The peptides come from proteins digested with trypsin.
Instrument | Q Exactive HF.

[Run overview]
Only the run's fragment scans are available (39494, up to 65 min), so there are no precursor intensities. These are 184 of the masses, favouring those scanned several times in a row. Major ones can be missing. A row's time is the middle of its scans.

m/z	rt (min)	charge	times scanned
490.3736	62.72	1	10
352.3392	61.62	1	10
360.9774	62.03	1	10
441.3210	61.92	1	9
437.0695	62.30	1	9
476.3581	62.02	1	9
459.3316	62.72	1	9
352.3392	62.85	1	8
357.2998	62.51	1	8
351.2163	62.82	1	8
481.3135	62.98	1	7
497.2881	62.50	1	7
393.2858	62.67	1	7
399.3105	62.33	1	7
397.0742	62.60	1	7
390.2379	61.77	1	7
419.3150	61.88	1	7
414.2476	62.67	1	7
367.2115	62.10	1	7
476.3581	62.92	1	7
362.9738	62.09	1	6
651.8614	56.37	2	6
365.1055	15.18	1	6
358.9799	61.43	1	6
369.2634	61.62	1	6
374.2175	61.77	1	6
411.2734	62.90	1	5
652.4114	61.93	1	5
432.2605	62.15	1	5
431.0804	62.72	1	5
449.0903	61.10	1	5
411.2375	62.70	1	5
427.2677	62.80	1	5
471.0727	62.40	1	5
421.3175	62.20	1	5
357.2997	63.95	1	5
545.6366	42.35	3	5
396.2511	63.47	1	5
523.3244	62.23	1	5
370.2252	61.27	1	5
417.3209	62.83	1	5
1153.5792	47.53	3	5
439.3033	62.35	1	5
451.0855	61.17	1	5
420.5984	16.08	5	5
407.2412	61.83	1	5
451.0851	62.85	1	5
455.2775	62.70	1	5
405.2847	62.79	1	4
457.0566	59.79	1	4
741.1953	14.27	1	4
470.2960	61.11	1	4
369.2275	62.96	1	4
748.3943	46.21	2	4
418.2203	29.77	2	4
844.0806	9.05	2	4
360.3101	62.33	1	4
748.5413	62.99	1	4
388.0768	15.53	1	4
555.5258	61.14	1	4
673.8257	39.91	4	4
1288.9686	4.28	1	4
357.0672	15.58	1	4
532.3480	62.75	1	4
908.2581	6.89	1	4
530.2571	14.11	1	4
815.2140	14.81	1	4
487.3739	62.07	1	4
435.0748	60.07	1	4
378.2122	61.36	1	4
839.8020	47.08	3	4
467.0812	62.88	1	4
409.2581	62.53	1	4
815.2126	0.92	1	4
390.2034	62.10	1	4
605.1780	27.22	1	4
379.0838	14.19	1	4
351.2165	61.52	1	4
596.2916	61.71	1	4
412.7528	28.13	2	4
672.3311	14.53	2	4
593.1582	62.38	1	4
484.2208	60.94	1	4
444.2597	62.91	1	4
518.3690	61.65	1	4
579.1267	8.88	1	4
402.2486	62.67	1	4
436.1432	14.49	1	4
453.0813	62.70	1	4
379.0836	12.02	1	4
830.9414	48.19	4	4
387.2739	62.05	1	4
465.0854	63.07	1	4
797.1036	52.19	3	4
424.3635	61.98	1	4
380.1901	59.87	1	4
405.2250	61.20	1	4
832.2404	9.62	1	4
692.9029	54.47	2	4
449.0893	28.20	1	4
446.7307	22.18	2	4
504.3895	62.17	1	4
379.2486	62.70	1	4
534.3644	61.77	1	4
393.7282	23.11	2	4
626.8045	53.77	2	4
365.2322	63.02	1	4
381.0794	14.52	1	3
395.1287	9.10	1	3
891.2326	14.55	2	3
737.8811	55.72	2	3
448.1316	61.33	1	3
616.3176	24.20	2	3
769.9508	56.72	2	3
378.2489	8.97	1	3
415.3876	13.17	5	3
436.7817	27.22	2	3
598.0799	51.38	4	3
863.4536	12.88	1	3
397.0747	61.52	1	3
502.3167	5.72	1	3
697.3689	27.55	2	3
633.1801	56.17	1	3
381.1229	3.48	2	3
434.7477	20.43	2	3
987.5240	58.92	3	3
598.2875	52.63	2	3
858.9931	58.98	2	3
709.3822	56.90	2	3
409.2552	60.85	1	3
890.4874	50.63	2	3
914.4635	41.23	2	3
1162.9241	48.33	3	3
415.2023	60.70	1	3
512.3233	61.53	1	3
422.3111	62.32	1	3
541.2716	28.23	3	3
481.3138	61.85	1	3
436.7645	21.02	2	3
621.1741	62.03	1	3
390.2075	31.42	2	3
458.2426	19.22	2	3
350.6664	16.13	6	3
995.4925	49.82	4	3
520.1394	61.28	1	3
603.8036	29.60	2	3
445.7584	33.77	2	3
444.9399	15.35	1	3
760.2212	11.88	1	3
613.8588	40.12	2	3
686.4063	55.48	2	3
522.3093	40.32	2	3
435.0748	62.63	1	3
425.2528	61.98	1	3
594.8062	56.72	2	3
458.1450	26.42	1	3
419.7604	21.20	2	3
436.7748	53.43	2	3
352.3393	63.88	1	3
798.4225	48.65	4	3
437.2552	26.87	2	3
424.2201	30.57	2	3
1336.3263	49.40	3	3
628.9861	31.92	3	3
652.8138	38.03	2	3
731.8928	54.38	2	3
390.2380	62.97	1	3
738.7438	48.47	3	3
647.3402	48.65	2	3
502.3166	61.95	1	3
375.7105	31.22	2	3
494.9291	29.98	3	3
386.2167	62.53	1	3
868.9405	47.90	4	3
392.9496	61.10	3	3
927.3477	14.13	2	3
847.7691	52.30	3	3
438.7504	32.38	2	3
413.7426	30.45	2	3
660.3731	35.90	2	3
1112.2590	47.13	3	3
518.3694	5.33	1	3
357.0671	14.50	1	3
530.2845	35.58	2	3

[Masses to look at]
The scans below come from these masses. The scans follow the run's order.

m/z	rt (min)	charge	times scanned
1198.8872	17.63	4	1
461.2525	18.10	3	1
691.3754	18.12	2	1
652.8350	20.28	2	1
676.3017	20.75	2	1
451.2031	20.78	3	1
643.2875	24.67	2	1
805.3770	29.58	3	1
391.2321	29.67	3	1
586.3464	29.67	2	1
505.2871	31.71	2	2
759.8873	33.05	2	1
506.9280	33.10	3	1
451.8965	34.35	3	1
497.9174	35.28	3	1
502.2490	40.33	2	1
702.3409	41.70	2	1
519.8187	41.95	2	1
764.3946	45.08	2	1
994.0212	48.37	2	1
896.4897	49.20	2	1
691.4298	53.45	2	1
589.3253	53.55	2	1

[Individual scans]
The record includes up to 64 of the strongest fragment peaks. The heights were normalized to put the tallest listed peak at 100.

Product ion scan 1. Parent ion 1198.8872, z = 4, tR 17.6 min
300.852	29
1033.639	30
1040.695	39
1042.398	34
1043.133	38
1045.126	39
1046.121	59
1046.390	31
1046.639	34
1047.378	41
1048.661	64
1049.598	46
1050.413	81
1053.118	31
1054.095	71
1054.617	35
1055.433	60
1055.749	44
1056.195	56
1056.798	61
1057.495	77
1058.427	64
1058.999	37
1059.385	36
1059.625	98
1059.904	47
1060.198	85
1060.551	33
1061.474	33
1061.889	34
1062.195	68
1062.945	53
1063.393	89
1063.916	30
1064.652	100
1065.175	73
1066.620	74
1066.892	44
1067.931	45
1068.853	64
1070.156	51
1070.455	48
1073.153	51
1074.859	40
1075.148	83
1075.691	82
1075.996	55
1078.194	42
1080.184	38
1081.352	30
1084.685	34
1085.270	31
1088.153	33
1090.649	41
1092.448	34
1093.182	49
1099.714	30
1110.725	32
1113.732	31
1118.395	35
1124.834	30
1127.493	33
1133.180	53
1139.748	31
Annotation: no ion series assigned
Plausible peptides: no confident match

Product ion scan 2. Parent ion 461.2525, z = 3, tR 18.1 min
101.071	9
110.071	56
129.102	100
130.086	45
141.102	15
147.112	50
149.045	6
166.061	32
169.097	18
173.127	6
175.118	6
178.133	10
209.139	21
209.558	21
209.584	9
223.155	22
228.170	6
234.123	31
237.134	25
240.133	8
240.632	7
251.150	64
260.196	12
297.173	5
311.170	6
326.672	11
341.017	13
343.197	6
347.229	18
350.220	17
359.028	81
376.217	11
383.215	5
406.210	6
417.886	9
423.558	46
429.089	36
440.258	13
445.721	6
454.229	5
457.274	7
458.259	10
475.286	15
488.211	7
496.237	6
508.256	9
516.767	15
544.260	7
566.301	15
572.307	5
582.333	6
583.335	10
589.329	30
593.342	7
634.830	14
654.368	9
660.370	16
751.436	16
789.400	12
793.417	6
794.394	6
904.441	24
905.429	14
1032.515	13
Annotation:
147.112: y1 +K
260.196: y2 +I
347.229: y3 +S
475.286: y4 +Q
589.329: y5 +N
660.370: y6 +A
789.400: y7 +E
904.441: y8 +D
1032.515: y9 +K
516.767: y9²⁺
566.301: y10²⁺ +V
634.830: y11²⁺ +H
423.558: y11³⁺
251.150: b2 +LH
350.220: b3 +V
593.342: b5 +KD
297.173: b5²⁺
793.417: b7 +EA
454.229: b8²⁺ +N
129.102: y1-H2O
130.086: y1-NH3
457.274: y4-H2O
458.259: y4-NH3
572.307: y5-NH3
508.256: y9-NH3²⁺
445.721: b8-NH3²⁺
223.155: a2
209.139: int HV-CO
228.170: int VK
237.134: int HV
343.197: int VKD
101.071: imm Q
110.071: imm H
Plausible peptides:
#1 LHVKDEANQSIK: very strong

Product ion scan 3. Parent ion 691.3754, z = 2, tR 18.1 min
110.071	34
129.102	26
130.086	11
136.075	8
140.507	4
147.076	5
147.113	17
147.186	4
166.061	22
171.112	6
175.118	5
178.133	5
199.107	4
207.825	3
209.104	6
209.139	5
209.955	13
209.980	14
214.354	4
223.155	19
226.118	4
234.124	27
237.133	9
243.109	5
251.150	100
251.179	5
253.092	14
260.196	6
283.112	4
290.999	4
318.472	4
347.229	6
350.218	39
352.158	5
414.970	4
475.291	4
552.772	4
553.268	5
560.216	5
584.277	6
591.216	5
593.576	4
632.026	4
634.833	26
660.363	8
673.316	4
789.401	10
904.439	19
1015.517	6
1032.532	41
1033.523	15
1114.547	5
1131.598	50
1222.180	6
The same neutral mass as scan 2, in a different charge state and at about the same time. The peaks in common include scan 2's y2, y3, y4, y6, y7, y8, y9 and y11²⁺.
Annotation:
147.113: y1 +K
260.196: y2 +I
347.229: y3 +S
475.291: y4 +Q
660.363: y6 +AN
789.401: y7 +E
904.439: y8 +D
1032.532: y9 +K
1131.598: y10 +V
634.833: y11²⁺ +H
251.150: b2 +LH
350.218: b3 +V
129.102: y1-H2O
130.086: y1-NH3
552.772: b10-H2O²⁺
553.268: b10-NH3²⁺
223.155: a2
209.139: int HV-CO
237.133: int HV
243.109: int NQ
110.071: imm H
Plausible peptides:
#1 LHVKDEANQSIK: very strong

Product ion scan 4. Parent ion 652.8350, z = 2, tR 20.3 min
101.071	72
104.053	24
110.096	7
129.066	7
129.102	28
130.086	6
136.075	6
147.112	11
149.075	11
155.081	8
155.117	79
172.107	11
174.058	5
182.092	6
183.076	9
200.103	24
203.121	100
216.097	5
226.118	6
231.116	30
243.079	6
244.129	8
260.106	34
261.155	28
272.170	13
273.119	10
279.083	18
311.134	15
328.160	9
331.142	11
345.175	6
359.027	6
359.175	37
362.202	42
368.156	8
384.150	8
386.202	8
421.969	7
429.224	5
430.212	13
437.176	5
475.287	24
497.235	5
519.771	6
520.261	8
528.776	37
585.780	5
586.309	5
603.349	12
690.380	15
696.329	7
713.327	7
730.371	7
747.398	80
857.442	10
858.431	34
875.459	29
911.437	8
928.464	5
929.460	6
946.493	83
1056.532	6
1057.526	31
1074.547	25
Annotation:
147.112: y1 +K
261.155: y2 +N
362.202: y3 +T
475.287: y4 +L
603.349: y5 +Q
690.380: y6 +S
747.398: y7 +G
875.459: y8 +Q
946.493: y9 +A
1074.547: y10 +Q
231.116: b2 +VM
359.175: b3 +Q
430.212: b4 +A
129.102: y1-H2O
130.086: y1-NH3
244.129: y2-NH3
345.175: y3-NH3
730.371: y7-NH3
857.442: y8-H2O
858.431: y8-NH3
429.224: y8-H2O²⁺
929.460: y9-NH3
1056.532: y10-H2O
1057.526: y10-NH3
528.776: y10-H2O²⁺
203.121: a2
172.107: int QA-CO
200.103: int QA
216.097: int SQ
260.106: int MQ
273.119: int QGS
328.160: int QAQ
331.142: int MQA
386.202: int GSQL
101.071: imm Q
104.053: imm M
Plausible peptides:
#1 VMQAQGSQLTNK: very strong

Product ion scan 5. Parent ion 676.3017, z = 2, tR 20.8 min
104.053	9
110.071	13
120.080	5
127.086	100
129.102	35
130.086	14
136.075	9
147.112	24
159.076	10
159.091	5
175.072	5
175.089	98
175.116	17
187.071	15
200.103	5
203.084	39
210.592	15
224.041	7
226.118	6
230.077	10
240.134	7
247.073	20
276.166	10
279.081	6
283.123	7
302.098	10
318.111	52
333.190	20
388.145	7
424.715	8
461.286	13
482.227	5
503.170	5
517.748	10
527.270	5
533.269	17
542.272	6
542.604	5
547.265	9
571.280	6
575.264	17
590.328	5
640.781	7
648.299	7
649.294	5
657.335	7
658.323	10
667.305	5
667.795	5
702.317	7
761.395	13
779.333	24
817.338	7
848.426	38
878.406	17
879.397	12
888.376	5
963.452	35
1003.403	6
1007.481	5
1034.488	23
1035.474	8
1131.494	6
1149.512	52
Annotation:
147.112: y1 +K
333.190: y2 +W
461.286: y3 +K
590.328: y4 +E
761.395: y6 +GN
848.426: y7 +S
424.715: y7²⁺
963.452: y8 +D
482.227: y8²⁺
1034.488: y9 +A
517.748: y9²⁺
1149.512: y10 +D
575.264: y10²⁺
640.781: y11²⁺ +M
203.084: b2 +AM
318.111: b3 +D
129.102: y1-H2O
130.086: y1-NH3
1131.494: y10-H2O
175.089: a2
667.795: precursor-NH3²⁺
159.076: int DA-CO
187.071: int DA
247.073: int MD
302.098: int DAD
388.145: int SGNE
104.053: imm M
159.091: imm W
Plausible peptides:
#1 AMDADSGNEKWK: very strong

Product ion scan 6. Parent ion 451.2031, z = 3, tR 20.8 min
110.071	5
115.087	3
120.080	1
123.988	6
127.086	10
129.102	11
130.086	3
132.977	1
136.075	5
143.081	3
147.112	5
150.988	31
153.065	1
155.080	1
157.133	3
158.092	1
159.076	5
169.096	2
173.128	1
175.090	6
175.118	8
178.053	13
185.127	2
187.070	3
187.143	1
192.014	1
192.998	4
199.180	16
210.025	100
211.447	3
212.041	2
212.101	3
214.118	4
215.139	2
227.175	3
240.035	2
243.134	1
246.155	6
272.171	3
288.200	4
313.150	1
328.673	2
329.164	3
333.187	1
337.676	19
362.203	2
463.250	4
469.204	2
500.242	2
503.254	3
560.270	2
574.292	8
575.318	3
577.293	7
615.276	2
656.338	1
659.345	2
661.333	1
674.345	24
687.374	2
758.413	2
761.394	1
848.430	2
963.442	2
Same neutral mass as scan 5, in a different charge state and at about the same time. Shared peaks include that scan's y1, y2, y6, y7 and y8.
Annotation:
147.112: y1 +K
333.187: y2 +W
761.394: y6
848.430: y7 +S
963.442: y8 +D
129.102: y1-H2O
130.086: y1-NH3
175.090: a2
Plausible peptides:
#1 AMDADSGNEKWK: strong

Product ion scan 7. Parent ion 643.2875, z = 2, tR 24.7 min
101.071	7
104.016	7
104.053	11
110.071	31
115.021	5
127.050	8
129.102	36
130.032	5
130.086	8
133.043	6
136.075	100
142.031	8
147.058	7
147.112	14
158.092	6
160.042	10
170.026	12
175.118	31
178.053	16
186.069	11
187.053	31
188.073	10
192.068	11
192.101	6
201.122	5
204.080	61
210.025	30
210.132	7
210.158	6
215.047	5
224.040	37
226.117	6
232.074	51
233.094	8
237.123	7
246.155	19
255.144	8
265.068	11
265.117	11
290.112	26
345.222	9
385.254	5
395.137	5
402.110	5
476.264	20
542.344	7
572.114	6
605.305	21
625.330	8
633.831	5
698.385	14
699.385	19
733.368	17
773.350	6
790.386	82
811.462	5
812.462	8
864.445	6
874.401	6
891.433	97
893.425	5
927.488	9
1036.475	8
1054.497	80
Annotation:
175.118: y1 +R
246.155: y2 +A
345.222: y3 +V
476.264: y4 +M
605.305: y5 +E
733.368: y6 +Q
790.386: y7 +G
891.433: y8 +T
1054.497: y9 +Y
232.074: b2 +GC[+71.0371]
395.137: b3 +Y
158.092: y1-NH3
874.401: y8-NH3
204.080: a2
237.123: int YT-CO
265.117: int YT
101.071: imm Q
104.053: imm M
136.075: imm Y
Plausible peptides:
#1 GC[+71.0371]YTGQEMVAR: strong

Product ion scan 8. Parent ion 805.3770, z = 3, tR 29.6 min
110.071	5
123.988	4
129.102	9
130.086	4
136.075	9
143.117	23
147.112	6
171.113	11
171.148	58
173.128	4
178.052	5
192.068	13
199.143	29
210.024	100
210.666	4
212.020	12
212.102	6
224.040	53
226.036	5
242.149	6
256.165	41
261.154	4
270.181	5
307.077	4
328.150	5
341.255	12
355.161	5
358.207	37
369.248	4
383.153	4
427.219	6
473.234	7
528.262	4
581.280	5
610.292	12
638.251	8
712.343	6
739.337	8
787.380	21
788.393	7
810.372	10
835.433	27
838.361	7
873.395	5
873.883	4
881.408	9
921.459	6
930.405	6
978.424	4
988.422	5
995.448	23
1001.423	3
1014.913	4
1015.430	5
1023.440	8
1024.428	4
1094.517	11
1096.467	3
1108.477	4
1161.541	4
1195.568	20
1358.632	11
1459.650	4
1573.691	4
Annotation:
147.112: y1 +K
261.154: y2 +N
358.207: y3 +P
473.234: y4 +D
610.292: y5 +H
739.337: y6 +E
810.372: y7 +A
881.408: y8 +A
995.448: y9 +N
1094.517: y10 +V
1195.568: y11 +T
1358.632: y12 +Y
873.395: y16²⁺
930.405: y17²⁺ +N
1023.440: y19²⁺ +AD
199.143: b2 +VV
256.165: b3 +G
369.248: b4 +I
129.102: y1-H2O
130.086: y1-NH3
978.424: y9-NH3
171.148: a2
341.255: a4
143.117: int GI-CO
171.113: int GI
212.102: int PN
242.149: int GIA
270.181: int VGI
110.071: imm H
136.075: imm Y
Plausible peptides:
#1 VVGIADNGDNTYTVNAAEHDPNK: very strong

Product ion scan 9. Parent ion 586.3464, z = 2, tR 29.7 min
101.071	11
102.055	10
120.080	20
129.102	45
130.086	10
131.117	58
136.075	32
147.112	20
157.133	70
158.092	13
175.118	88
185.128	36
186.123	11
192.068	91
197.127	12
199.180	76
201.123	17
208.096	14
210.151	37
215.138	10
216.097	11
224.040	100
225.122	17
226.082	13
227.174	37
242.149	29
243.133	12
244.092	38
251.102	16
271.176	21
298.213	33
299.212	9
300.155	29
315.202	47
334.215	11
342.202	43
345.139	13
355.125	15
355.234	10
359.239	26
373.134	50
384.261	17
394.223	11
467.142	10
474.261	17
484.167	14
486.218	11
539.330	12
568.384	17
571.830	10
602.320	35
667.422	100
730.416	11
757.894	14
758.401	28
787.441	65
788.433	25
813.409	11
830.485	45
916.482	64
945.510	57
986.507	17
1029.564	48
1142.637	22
Annotation:
147.112: y1 +K
667.422: y6
334.215: y6²⁺
830.485: y7 +Y
945.510: y8 +D
227.174: b2 +LL
342.202: b3 +D
602.320: b5 +YP
129.102: y1-H2O
130.086: y1-NH3
199.180: a2
136.075: imm Y
Plausible peptides:
#1 LLDYPGRPLK: very strong

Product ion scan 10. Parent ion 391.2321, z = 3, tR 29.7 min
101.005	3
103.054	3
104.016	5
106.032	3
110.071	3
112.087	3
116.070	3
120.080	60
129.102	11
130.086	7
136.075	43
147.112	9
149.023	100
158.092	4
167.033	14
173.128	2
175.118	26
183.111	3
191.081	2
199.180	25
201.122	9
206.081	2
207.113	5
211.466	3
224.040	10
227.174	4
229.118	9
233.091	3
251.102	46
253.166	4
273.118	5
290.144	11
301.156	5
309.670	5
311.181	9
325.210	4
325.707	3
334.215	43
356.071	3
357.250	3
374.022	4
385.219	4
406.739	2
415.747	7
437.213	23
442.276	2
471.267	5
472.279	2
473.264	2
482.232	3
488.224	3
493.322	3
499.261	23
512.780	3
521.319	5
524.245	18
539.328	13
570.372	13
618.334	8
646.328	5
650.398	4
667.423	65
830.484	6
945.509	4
Same neutral mass as scan 9, at another charge and at about the same time. The peaks in common include that scan's b2, y1, y6, y6²⁺, y7 and y8.
Annotation:
147.112: y1 +K
357.250: y3 +PL
570.372: y5 +GR
667.423: y6 +P
334.215: y6²⁺
830.484: y7 +Y
415.747: y7²⁺
945.509: y8 +D
473.264: y8²⁺
227.174: b2 +LL
129.102: y1-H2O
130.086: y1-NH3
650.398: y6-NH3
325.707: y6-NH3²⁺
199.180: a2
311.181: int PGR
521.319: int PGRPL
112.087: imm R-NH3
136.075: imm Y
Plausible peptides:
#1 LLDYPGRPLK: very strong
Probable second peptide in the scan: IRDNFSFDR [z=3] - y1 175.118, y2 290.144, b3 385.219, y3 437.213, b4 499.261, y4 524.245, b5 646.328

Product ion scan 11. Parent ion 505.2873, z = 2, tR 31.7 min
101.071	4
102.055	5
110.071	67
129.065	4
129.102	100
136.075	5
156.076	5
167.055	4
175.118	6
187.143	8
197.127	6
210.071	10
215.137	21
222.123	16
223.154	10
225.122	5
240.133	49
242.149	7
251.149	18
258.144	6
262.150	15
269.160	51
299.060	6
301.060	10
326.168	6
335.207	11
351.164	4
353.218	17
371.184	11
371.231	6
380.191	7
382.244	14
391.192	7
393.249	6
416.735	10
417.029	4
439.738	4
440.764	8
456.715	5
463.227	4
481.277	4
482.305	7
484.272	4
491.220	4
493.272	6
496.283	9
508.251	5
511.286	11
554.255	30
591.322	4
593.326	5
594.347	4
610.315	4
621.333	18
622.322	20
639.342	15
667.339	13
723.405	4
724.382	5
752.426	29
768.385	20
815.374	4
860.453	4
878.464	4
Annotation:
269.160: y2 +HI
382.244: y3 +L
511.286: y4 +E
639.342: y5 +Q
752.426: y6 +L
440.764: y7²⁺ +K
258.144: b2 +EK
371.231: b3 +L
878.464: b7
439.738: b7²⁺
251.149: y2-H2O
493.272: y4-H2O
621.333: y5-H2O
622.322: y5-NH3
240.133: b2-H2O
353.218: b3-H2O
481.277: b4-H2O
610.315: b5-H2O
723.405: b6-H2O
724.382: b6-NH3
860.453: b7-H2O
102.055: a1
496.283: precursor-H2O²⁺
242.149: int LQ
380.191: int ELH
484.272: int LQEL
508.251: int QELH
101.071: imm Q
110.071: imm H
Plausible peptides:
#1 EKLQELHI: very strong
Probable second peptide in the scan: ELTLYESR [z=2] - y1 175.118, y2 262.150, y3 391.192, y4 554.255, y5 667.339, y6 768.385

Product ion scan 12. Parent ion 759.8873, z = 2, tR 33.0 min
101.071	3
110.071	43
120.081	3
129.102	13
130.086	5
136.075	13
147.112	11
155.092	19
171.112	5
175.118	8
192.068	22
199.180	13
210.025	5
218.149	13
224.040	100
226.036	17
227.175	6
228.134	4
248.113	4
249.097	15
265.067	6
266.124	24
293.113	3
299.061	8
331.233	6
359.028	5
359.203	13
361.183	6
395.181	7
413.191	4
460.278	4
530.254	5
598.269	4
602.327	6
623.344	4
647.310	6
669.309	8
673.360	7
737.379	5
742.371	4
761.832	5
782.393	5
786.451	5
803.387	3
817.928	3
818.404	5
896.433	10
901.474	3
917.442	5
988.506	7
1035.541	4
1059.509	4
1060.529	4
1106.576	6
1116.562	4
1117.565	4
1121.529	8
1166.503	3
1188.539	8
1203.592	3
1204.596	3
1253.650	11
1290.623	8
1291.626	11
Annotation:
147.112: y1 +K
218.149: y2 +A
331.233: y3 +I
460.278: y4 +E
623.344: y5 +Y
737.379: y6 +N
1035.541: y9 +NAL
1106.576: y10 +A
1253.650: y11 +F
266.124: b2 +HQ
413.191: b3 +F
598.269: b5 +AN
669.309: b6 +A
782.393: b7 +L
896.433: b8 +N
1059.509: b9 +Y
530.254: b9²⁺
1188.539: b10 +E
129.102: y1-H2O
130.086: y1-NH3
248.113: b2-H2O
249.097: b2-NH3
395.181: b3-H2O
101.071: imm Q
110.071: imm H
120.081: imm F
136.075: imm Y
Plausible peptides:
#1 HQFANALNYEIAK: very strong

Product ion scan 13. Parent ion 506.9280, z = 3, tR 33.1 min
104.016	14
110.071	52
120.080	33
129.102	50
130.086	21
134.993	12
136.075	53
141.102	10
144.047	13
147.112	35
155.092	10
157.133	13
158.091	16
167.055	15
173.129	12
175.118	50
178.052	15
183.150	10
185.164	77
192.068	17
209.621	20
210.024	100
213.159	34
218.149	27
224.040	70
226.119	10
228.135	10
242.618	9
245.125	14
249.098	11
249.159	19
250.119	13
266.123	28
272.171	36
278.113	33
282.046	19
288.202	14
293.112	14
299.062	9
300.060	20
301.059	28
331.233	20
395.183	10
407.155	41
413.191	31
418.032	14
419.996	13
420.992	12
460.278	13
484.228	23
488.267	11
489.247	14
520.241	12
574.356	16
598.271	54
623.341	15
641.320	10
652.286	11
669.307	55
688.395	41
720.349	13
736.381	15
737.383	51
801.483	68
Same neutral mass as scan 12, at another charge and at about the same time. The peaks in common include that scan's b5, b6, y1, y2, y3, y4, y5 and y6.
Annotation:
147.112: y1 +K
218.149: y2 +A
331.233: y3 +I
460.278: y4 +E
623.341: y5 +Y
737.383: y6 +N
266.123: b2 +HQ
413.191: b3 +F
484.228: b4 +A
242.618: b4²⁺
598.271: b5 +N
669.307: b6 +A
129.102: y1-H2O
130.086: y1-NH3
720.349: y6-NH3
249.098: b2-NH3
395.183: b3-H2O
652.286: b6-NH3
407.155: int NYE
520.241: int LNYE
110.071: imm H
120.080: imm F
136.075: imm Y
Plausible peptides:
#1 HQFANALNYEIAK: very strong

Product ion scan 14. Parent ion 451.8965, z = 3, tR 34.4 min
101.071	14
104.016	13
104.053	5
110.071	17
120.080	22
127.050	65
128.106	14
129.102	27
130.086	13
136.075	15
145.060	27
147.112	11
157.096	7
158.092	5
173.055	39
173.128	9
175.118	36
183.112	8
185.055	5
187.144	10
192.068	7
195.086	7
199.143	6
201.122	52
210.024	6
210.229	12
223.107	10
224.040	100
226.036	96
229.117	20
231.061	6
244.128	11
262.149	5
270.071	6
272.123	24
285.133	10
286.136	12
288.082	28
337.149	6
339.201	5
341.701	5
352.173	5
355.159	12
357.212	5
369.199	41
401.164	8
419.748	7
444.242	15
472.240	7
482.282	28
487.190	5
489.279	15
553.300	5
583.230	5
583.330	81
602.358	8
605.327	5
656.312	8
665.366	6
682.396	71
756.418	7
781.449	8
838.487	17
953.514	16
Annotation:
175.118: y1 +R
369.199: y3 +GH
482.282: y4 +L
583.330: y5 +T
682.396: y6 +V
341.701: y6²⁺
838.487: y8 +GV
419.748: y8²⁺
953.514: y9 +D
173.055: b2 +GD
288.082: b3 +D
401.164: b4 +L
158.092: y1-NH3
352.173: y3-NH3
665.366: y6-NH3
270.071: b3-H2O
145.060: a2
272.123: int DGV
286.136: int LDG
357.212: int GVVT
110.071: imm H
Plausible peptides:
#1 GDDLDGVVTLGHR: very strong

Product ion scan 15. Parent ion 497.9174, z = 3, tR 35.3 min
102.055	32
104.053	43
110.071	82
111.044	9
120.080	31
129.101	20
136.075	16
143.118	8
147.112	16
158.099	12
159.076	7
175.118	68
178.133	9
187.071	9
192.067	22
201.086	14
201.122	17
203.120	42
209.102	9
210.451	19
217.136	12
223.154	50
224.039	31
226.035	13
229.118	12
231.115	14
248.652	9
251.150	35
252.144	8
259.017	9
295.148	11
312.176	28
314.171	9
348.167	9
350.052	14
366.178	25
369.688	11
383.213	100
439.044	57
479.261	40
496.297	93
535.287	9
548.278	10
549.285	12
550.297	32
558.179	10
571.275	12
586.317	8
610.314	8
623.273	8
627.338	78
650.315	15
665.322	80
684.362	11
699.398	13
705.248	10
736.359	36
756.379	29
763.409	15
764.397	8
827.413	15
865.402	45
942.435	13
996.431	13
Annotation:
175.118: y1 +R
312.176: y2 +H
383.213: y3 +A
496.297: y4 +L
248.652: y4²⁺
627.338: y5 +M
314.171: y5²⁺
756.379: y6 +E
827.413: y7 +A
942.435: y8 +D
251.150: b2 +HI
366.178: b3 +D
479.261: b4 +L
550.297: b5 +A
665.322: b6 +D
736.359: b7 +A
865.402: b8 +E
996.431: b9 +M
295.148: y2-NH3
610.314: y5-NH3
369.688: y6-H2O²⁺
348.167: b3-H2O
650.315: b12-H2O²⁺
223.154: a2
159.076: int AD-CO
187.071: int AD
201.086: int AE
201.122: int ID-CO
209.102: int AH
229.118: int ID
102.055: imm E
104.053: imm M
110.071: imm H
Plausible peptides:
#1 HIDLADAEMLAHR: very strong

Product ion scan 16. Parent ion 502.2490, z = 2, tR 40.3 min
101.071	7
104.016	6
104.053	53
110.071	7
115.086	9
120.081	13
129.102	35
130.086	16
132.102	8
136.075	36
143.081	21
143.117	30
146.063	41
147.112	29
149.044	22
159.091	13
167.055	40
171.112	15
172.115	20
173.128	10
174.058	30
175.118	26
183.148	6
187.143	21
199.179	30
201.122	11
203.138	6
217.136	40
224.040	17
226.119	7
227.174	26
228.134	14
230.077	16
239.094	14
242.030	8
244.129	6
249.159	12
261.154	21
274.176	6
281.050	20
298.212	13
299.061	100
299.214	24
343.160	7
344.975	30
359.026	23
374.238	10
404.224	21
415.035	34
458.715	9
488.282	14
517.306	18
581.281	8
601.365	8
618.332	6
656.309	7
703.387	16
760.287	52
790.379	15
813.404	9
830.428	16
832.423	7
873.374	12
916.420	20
Annotation:
147.112: y1 +K
261.154: y2 +N
374.238: y3 +L
488.282: y4 +N
601.365: y5 +L
830.428: y7 +DN
174.058: b1 +[Acetyl]-M
129.102: y1-H2O
130.086: y1-NH3
244.129: y2-NH3
813.404: y7-NH3
146.063: a1
343.160: int DNL
104.053: imm M
Plausible peptides:
#1 [Acetyl]-MDNLNLNK: very strong

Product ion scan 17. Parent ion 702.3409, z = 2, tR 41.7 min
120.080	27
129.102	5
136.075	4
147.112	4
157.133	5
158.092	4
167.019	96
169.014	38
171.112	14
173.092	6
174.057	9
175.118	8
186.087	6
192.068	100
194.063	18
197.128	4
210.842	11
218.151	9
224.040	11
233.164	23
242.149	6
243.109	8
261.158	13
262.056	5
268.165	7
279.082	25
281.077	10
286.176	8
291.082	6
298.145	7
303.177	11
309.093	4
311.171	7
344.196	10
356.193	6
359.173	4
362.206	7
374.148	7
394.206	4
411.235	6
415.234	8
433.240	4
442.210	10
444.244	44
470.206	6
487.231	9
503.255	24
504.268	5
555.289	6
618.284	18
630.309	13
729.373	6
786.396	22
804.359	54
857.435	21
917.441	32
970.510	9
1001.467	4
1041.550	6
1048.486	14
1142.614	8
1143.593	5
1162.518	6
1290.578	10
Annotation:
175.118: y1 +R
303.177: y2 +Q
503.255: y4 +AE
618.284: y5 +D
804.359: y6 +W
917.441: y7 +I
1048.486: y8 +M
1162.518: y9 +N
1290.578: y11 +GA
171.112: b2 +IG
242.149: b3 +A
356.193: b4 +N
487.231: b5 +M
786.396: b7 +IW
158.092: y1-NH3
470.206: b5-NH3
243.109: int GAN
359.173: int NMI
374.148: int GANM
Plausible peptides:
#1 IGANMIWDAEQR: very strong

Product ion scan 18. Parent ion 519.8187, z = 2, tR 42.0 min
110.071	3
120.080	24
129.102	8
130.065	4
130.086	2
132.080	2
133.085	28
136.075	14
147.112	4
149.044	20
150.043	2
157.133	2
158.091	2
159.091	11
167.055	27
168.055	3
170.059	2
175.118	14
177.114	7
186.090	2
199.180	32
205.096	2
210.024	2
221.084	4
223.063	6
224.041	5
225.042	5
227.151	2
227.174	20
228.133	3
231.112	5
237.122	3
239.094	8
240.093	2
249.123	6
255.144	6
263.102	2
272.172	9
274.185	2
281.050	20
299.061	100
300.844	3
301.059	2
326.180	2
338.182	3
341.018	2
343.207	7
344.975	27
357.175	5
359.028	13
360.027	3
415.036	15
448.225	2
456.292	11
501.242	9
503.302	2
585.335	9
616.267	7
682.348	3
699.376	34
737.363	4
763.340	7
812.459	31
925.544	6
Annotation:
175.118: y1 +R
272.172: y2 +P
343.207: y3 +A
456.292: y4 +L
585.335: y5 +E
699.376: y6 +N
812.459: y7 +I
925.544: y8 +L
227.174: b2 +LL
158.091: y1-NH3
255.144: y2-NH3
326.180: y3-NH3
682.348: y6-NH3
199.180: a2
357.175: int INE
Plausible peptides:
#1 LLINELAPR: very strong

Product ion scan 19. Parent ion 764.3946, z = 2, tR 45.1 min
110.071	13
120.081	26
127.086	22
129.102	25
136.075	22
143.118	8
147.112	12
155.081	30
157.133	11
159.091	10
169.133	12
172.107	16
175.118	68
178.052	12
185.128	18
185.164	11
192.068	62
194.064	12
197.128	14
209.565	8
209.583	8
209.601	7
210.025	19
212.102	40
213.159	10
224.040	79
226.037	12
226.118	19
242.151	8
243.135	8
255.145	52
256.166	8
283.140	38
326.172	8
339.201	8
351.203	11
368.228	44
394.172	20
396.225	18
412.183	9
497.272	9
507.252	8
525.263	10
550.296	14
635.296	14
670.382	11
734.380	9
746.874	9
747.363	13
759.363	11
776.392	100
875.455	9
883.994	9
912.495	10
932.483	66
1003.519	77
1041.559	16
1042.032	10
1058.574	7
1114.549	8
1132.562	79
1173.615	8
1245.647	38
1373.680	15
Annotation:
175.118: y1 +R
550.296: y4 +FID
776.392: y6 +PE
875.455: y7 +V
932.483: y8 +G
1003.519: y9 +A
1132.562: y10 +E
1245.647: y11 +L
155.081: b2 +GP
212.102: b3 +G
283.140: b4 +A
396.225: b5 +L
525.263: b6 +E
759.363: y6-NH3
1114.549: y10-H2O
507.252: b6-H2O
734.380: b9-H2O
127.086: a2
255.145: a4
368.228: a5
497.272: a6
157.133: int AL-CO
169.133: int VP-CO
185.128: int AL
197.128: int VP
226.118: int PGA
242.151: int GAL
243.135: int LE
326.172: int VPE
339.201: int PGAL
120.081: imm F
Plausible peptides:
#1 GPGALEAGVPEFIDR: very strong

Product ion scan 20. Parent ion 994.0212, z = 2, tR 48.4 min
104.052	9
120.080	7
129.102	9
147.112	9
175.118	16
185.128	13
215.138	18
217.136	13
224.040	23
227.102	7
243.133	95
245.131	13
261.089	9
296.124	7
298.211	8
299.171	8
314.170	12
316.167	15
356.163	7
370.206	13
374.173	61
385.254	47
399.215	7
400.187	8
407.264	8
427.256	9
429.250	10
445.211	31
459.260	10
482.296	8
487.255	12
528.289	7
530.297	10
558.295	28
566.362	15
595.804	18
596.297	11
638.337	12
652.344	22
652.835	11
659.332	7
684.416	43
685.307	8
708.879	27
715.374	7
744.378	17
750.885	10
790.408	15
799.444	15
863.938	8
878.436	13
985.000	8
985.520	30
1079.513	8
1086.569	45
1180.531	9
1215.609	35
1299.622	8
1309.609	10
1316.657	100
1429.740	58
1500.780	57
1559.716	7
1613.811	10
Annotation:
175.118: y1 +R
385.254: y3 +PI
684.416: y6 +NGK
799.444: y7 +D
985.520: y8 +W
1086.569: y9 +T
1215.609: y10 +E
1316.657: y11 +T
1429.740: y12 +L
715.374: y12²⁺
1500.780: y13 +A
750.885: y13²⁺
243.133: b2 +LE
374.173: b3 +M
487.255: b4 +L
558.295: b5 +A
1299.622: y11-NH3
356.163: b3-H2O
215.138: a2
459.260: a4
530.297: a5
185.128: int LA
217.136: int ML-CO
245.131: int ML
261.089: int EM
298.211: int LAL
316.167: int MLA
429.250: int MLAL
445.211: int EMLA
104.052: imm M
Plausible peptides:
#1 LEMLALTETWDNGKPIR: very strong

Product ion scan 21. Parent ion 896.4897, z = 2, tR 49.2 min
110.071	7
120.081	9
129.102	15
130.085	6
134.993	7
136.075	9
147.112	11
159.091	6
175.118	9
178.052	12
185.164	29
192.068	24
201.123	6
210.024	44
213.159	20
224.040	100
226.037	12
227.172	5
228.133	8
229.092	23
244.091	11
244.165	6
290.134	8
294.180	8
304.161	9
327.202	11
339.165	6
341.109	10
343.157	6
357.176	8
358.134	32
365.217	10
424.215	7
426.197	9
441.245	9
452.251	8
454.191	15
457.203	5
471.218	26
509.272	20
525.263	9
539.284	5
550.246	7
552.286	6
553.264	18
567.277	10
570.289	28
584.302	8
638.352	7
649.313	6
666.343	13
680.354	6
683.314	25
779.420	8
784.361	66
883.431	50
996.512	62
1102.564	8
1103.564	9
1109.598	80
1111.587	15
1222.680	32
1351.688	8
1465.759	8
Annotation:
147.112: y1 +K
294.180: y2 +F
365.217: y3 +A
452.251: y4 +S
509.272: y5 +G
683.314: y6 +C[+71.0371]
784.361: y7 +T
883.431: y8 +V
996.512: y9 +L
1109.598: y10 +I
1222.680: y11 +I
1465.759: y13 +NE
213.159: b2 +VL
327.202: b3 +N
441.245: b4 +N
570.289: b5 +E
129.102: y1-H2O
130.085: y1-NH3
424.215: b4-NH3
553.264: b5-NH3
666.343: b6-NH3
779.420: b7-NH3
185.164: a2
201.123: int VT
227.172: int II
228.133: int LN
229.092: int NN
244.091: int NE
339.165: int NEI-H2O
357.176: int NEI
358.134: int NNE
471.218: int LNNE
120.081: imm F
Plausible peptides:
#1 VLNNEIILVTC[+71.0371]GSAFK: strong

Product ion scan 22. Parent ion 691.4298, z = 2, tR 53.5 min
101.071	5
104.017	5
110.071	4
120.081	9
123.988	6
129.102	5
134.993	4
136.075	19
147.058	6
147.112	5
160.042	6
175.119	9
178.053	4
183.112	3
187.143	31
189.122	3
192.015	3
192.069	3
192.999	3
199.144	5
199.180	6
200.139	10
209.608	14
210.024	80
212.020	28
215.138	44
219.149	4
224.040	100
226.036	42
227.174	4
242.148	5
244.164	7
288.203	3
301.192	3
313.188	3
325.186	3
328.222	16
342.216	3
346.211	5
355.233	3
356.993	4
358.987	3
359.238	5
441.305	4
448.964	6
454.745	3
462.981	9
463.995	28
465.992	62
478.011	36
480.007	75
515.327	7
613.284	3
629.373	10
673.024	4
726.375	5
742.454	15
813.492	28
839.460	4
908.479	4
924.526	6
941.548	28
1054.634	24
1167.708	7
Annotation:
175.119: y1 +R
288.203: y2 +L
359.238: y3 +A
515.327: y5 +GV
629.373: y6 +N
742.454: y7 +L
813.492: y8 +A
941.548: y9 +Q
1054.634: y10 +L
1167.708: y11 +I
215.138: b2 +TL
328.222: b3 +I
441.305: b4 +L
342.216: y3-NH3
924.526: y9-NH3
187.143: a2
313.188: int LQA
355.233: int ILQ
101.071: imm Q
Plausible peptides:
#1 TLILQALNGVALR: very strong

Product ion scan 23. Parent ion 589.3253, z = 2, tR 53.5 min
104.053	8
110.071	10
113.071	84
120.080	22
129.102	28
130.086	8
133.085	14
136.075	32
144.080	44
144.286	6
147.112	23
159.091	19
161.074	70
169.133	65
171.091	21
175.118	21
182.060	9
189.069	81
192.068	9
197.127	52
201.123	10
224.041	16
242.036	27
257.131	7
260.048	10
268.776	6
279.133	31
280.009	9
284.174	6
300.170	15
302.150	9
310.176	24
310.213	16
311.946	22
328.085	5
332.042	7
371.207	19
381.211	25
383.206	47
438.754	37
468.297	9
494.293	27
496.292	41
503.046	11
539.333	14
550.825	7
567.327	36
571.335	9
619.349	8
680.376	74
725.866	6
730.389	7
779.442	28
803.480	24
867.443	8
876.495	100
Annotation:
147.112: y1 +K
310.176: y2 +Y
381.211: y3 +A
494.293: y4 +L
680.376: y5 +W
779.442: y6 +V
876.495: y7 +P
438.754: y7²⁺
189.069: b2 +GM
302.150: b3 +L
129.102: y1-H2O
130.086: y1-NH3
161.074: a2
169.133: int PV-CO
197.127: int PV
300.170: int WL
310.213: int LPV
371.207: int WLA
383.206: int PVW
496.292: int LPVW
567.327: int PVWLA
730.389: int PVWLAY
104.053: imm M
136.075: imm Y
159.091: imm W
Plausible peptides:
#1 GMLPVWLAYK: very strong

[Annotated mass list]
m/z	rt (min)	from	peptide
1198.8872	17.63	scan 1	no label
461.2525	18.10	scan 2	LHVKDEANQSIK
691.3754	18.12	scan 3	LHVKDEANQSIK
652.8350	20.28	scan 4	VMQAQGSQLTNK
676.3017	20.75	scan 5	AMDADSGNEKWK
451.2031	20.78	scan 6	AMDADSGNEKWK
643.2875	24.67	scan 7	GC[+71.0371]YTGQEMVAR
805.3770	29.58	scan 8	VVGIADNGDNTYTVNAAEHDPNK
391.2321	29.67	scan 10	LLDYPGRPLK
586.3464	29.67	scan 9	LLDYPGRPLK
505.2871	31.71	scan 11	EKLQELHI
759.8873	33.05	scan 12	HQFANALNYEIAK
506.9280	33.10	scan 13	HQFANALNYEIAK
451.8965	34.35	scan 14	GDDLDGVVTLGHR
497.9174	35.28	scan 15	HIDLADAEMLAHR
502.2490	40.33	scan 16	[Acetyl]-MDNLNLNK
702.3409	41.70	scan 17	IGANMIWDAEQR
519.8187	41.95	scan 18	LLINELAPR
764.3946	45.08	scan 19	GPGALEAGVPEFIDR
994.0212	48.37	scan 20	LEMLALTETWDNGKPIR
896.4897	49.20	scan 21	VLNNEIILVTC[+71.0371]GSAFK
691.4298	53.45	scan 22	TLILQALNGVALR
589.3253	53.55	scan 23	GMLPVWLAYK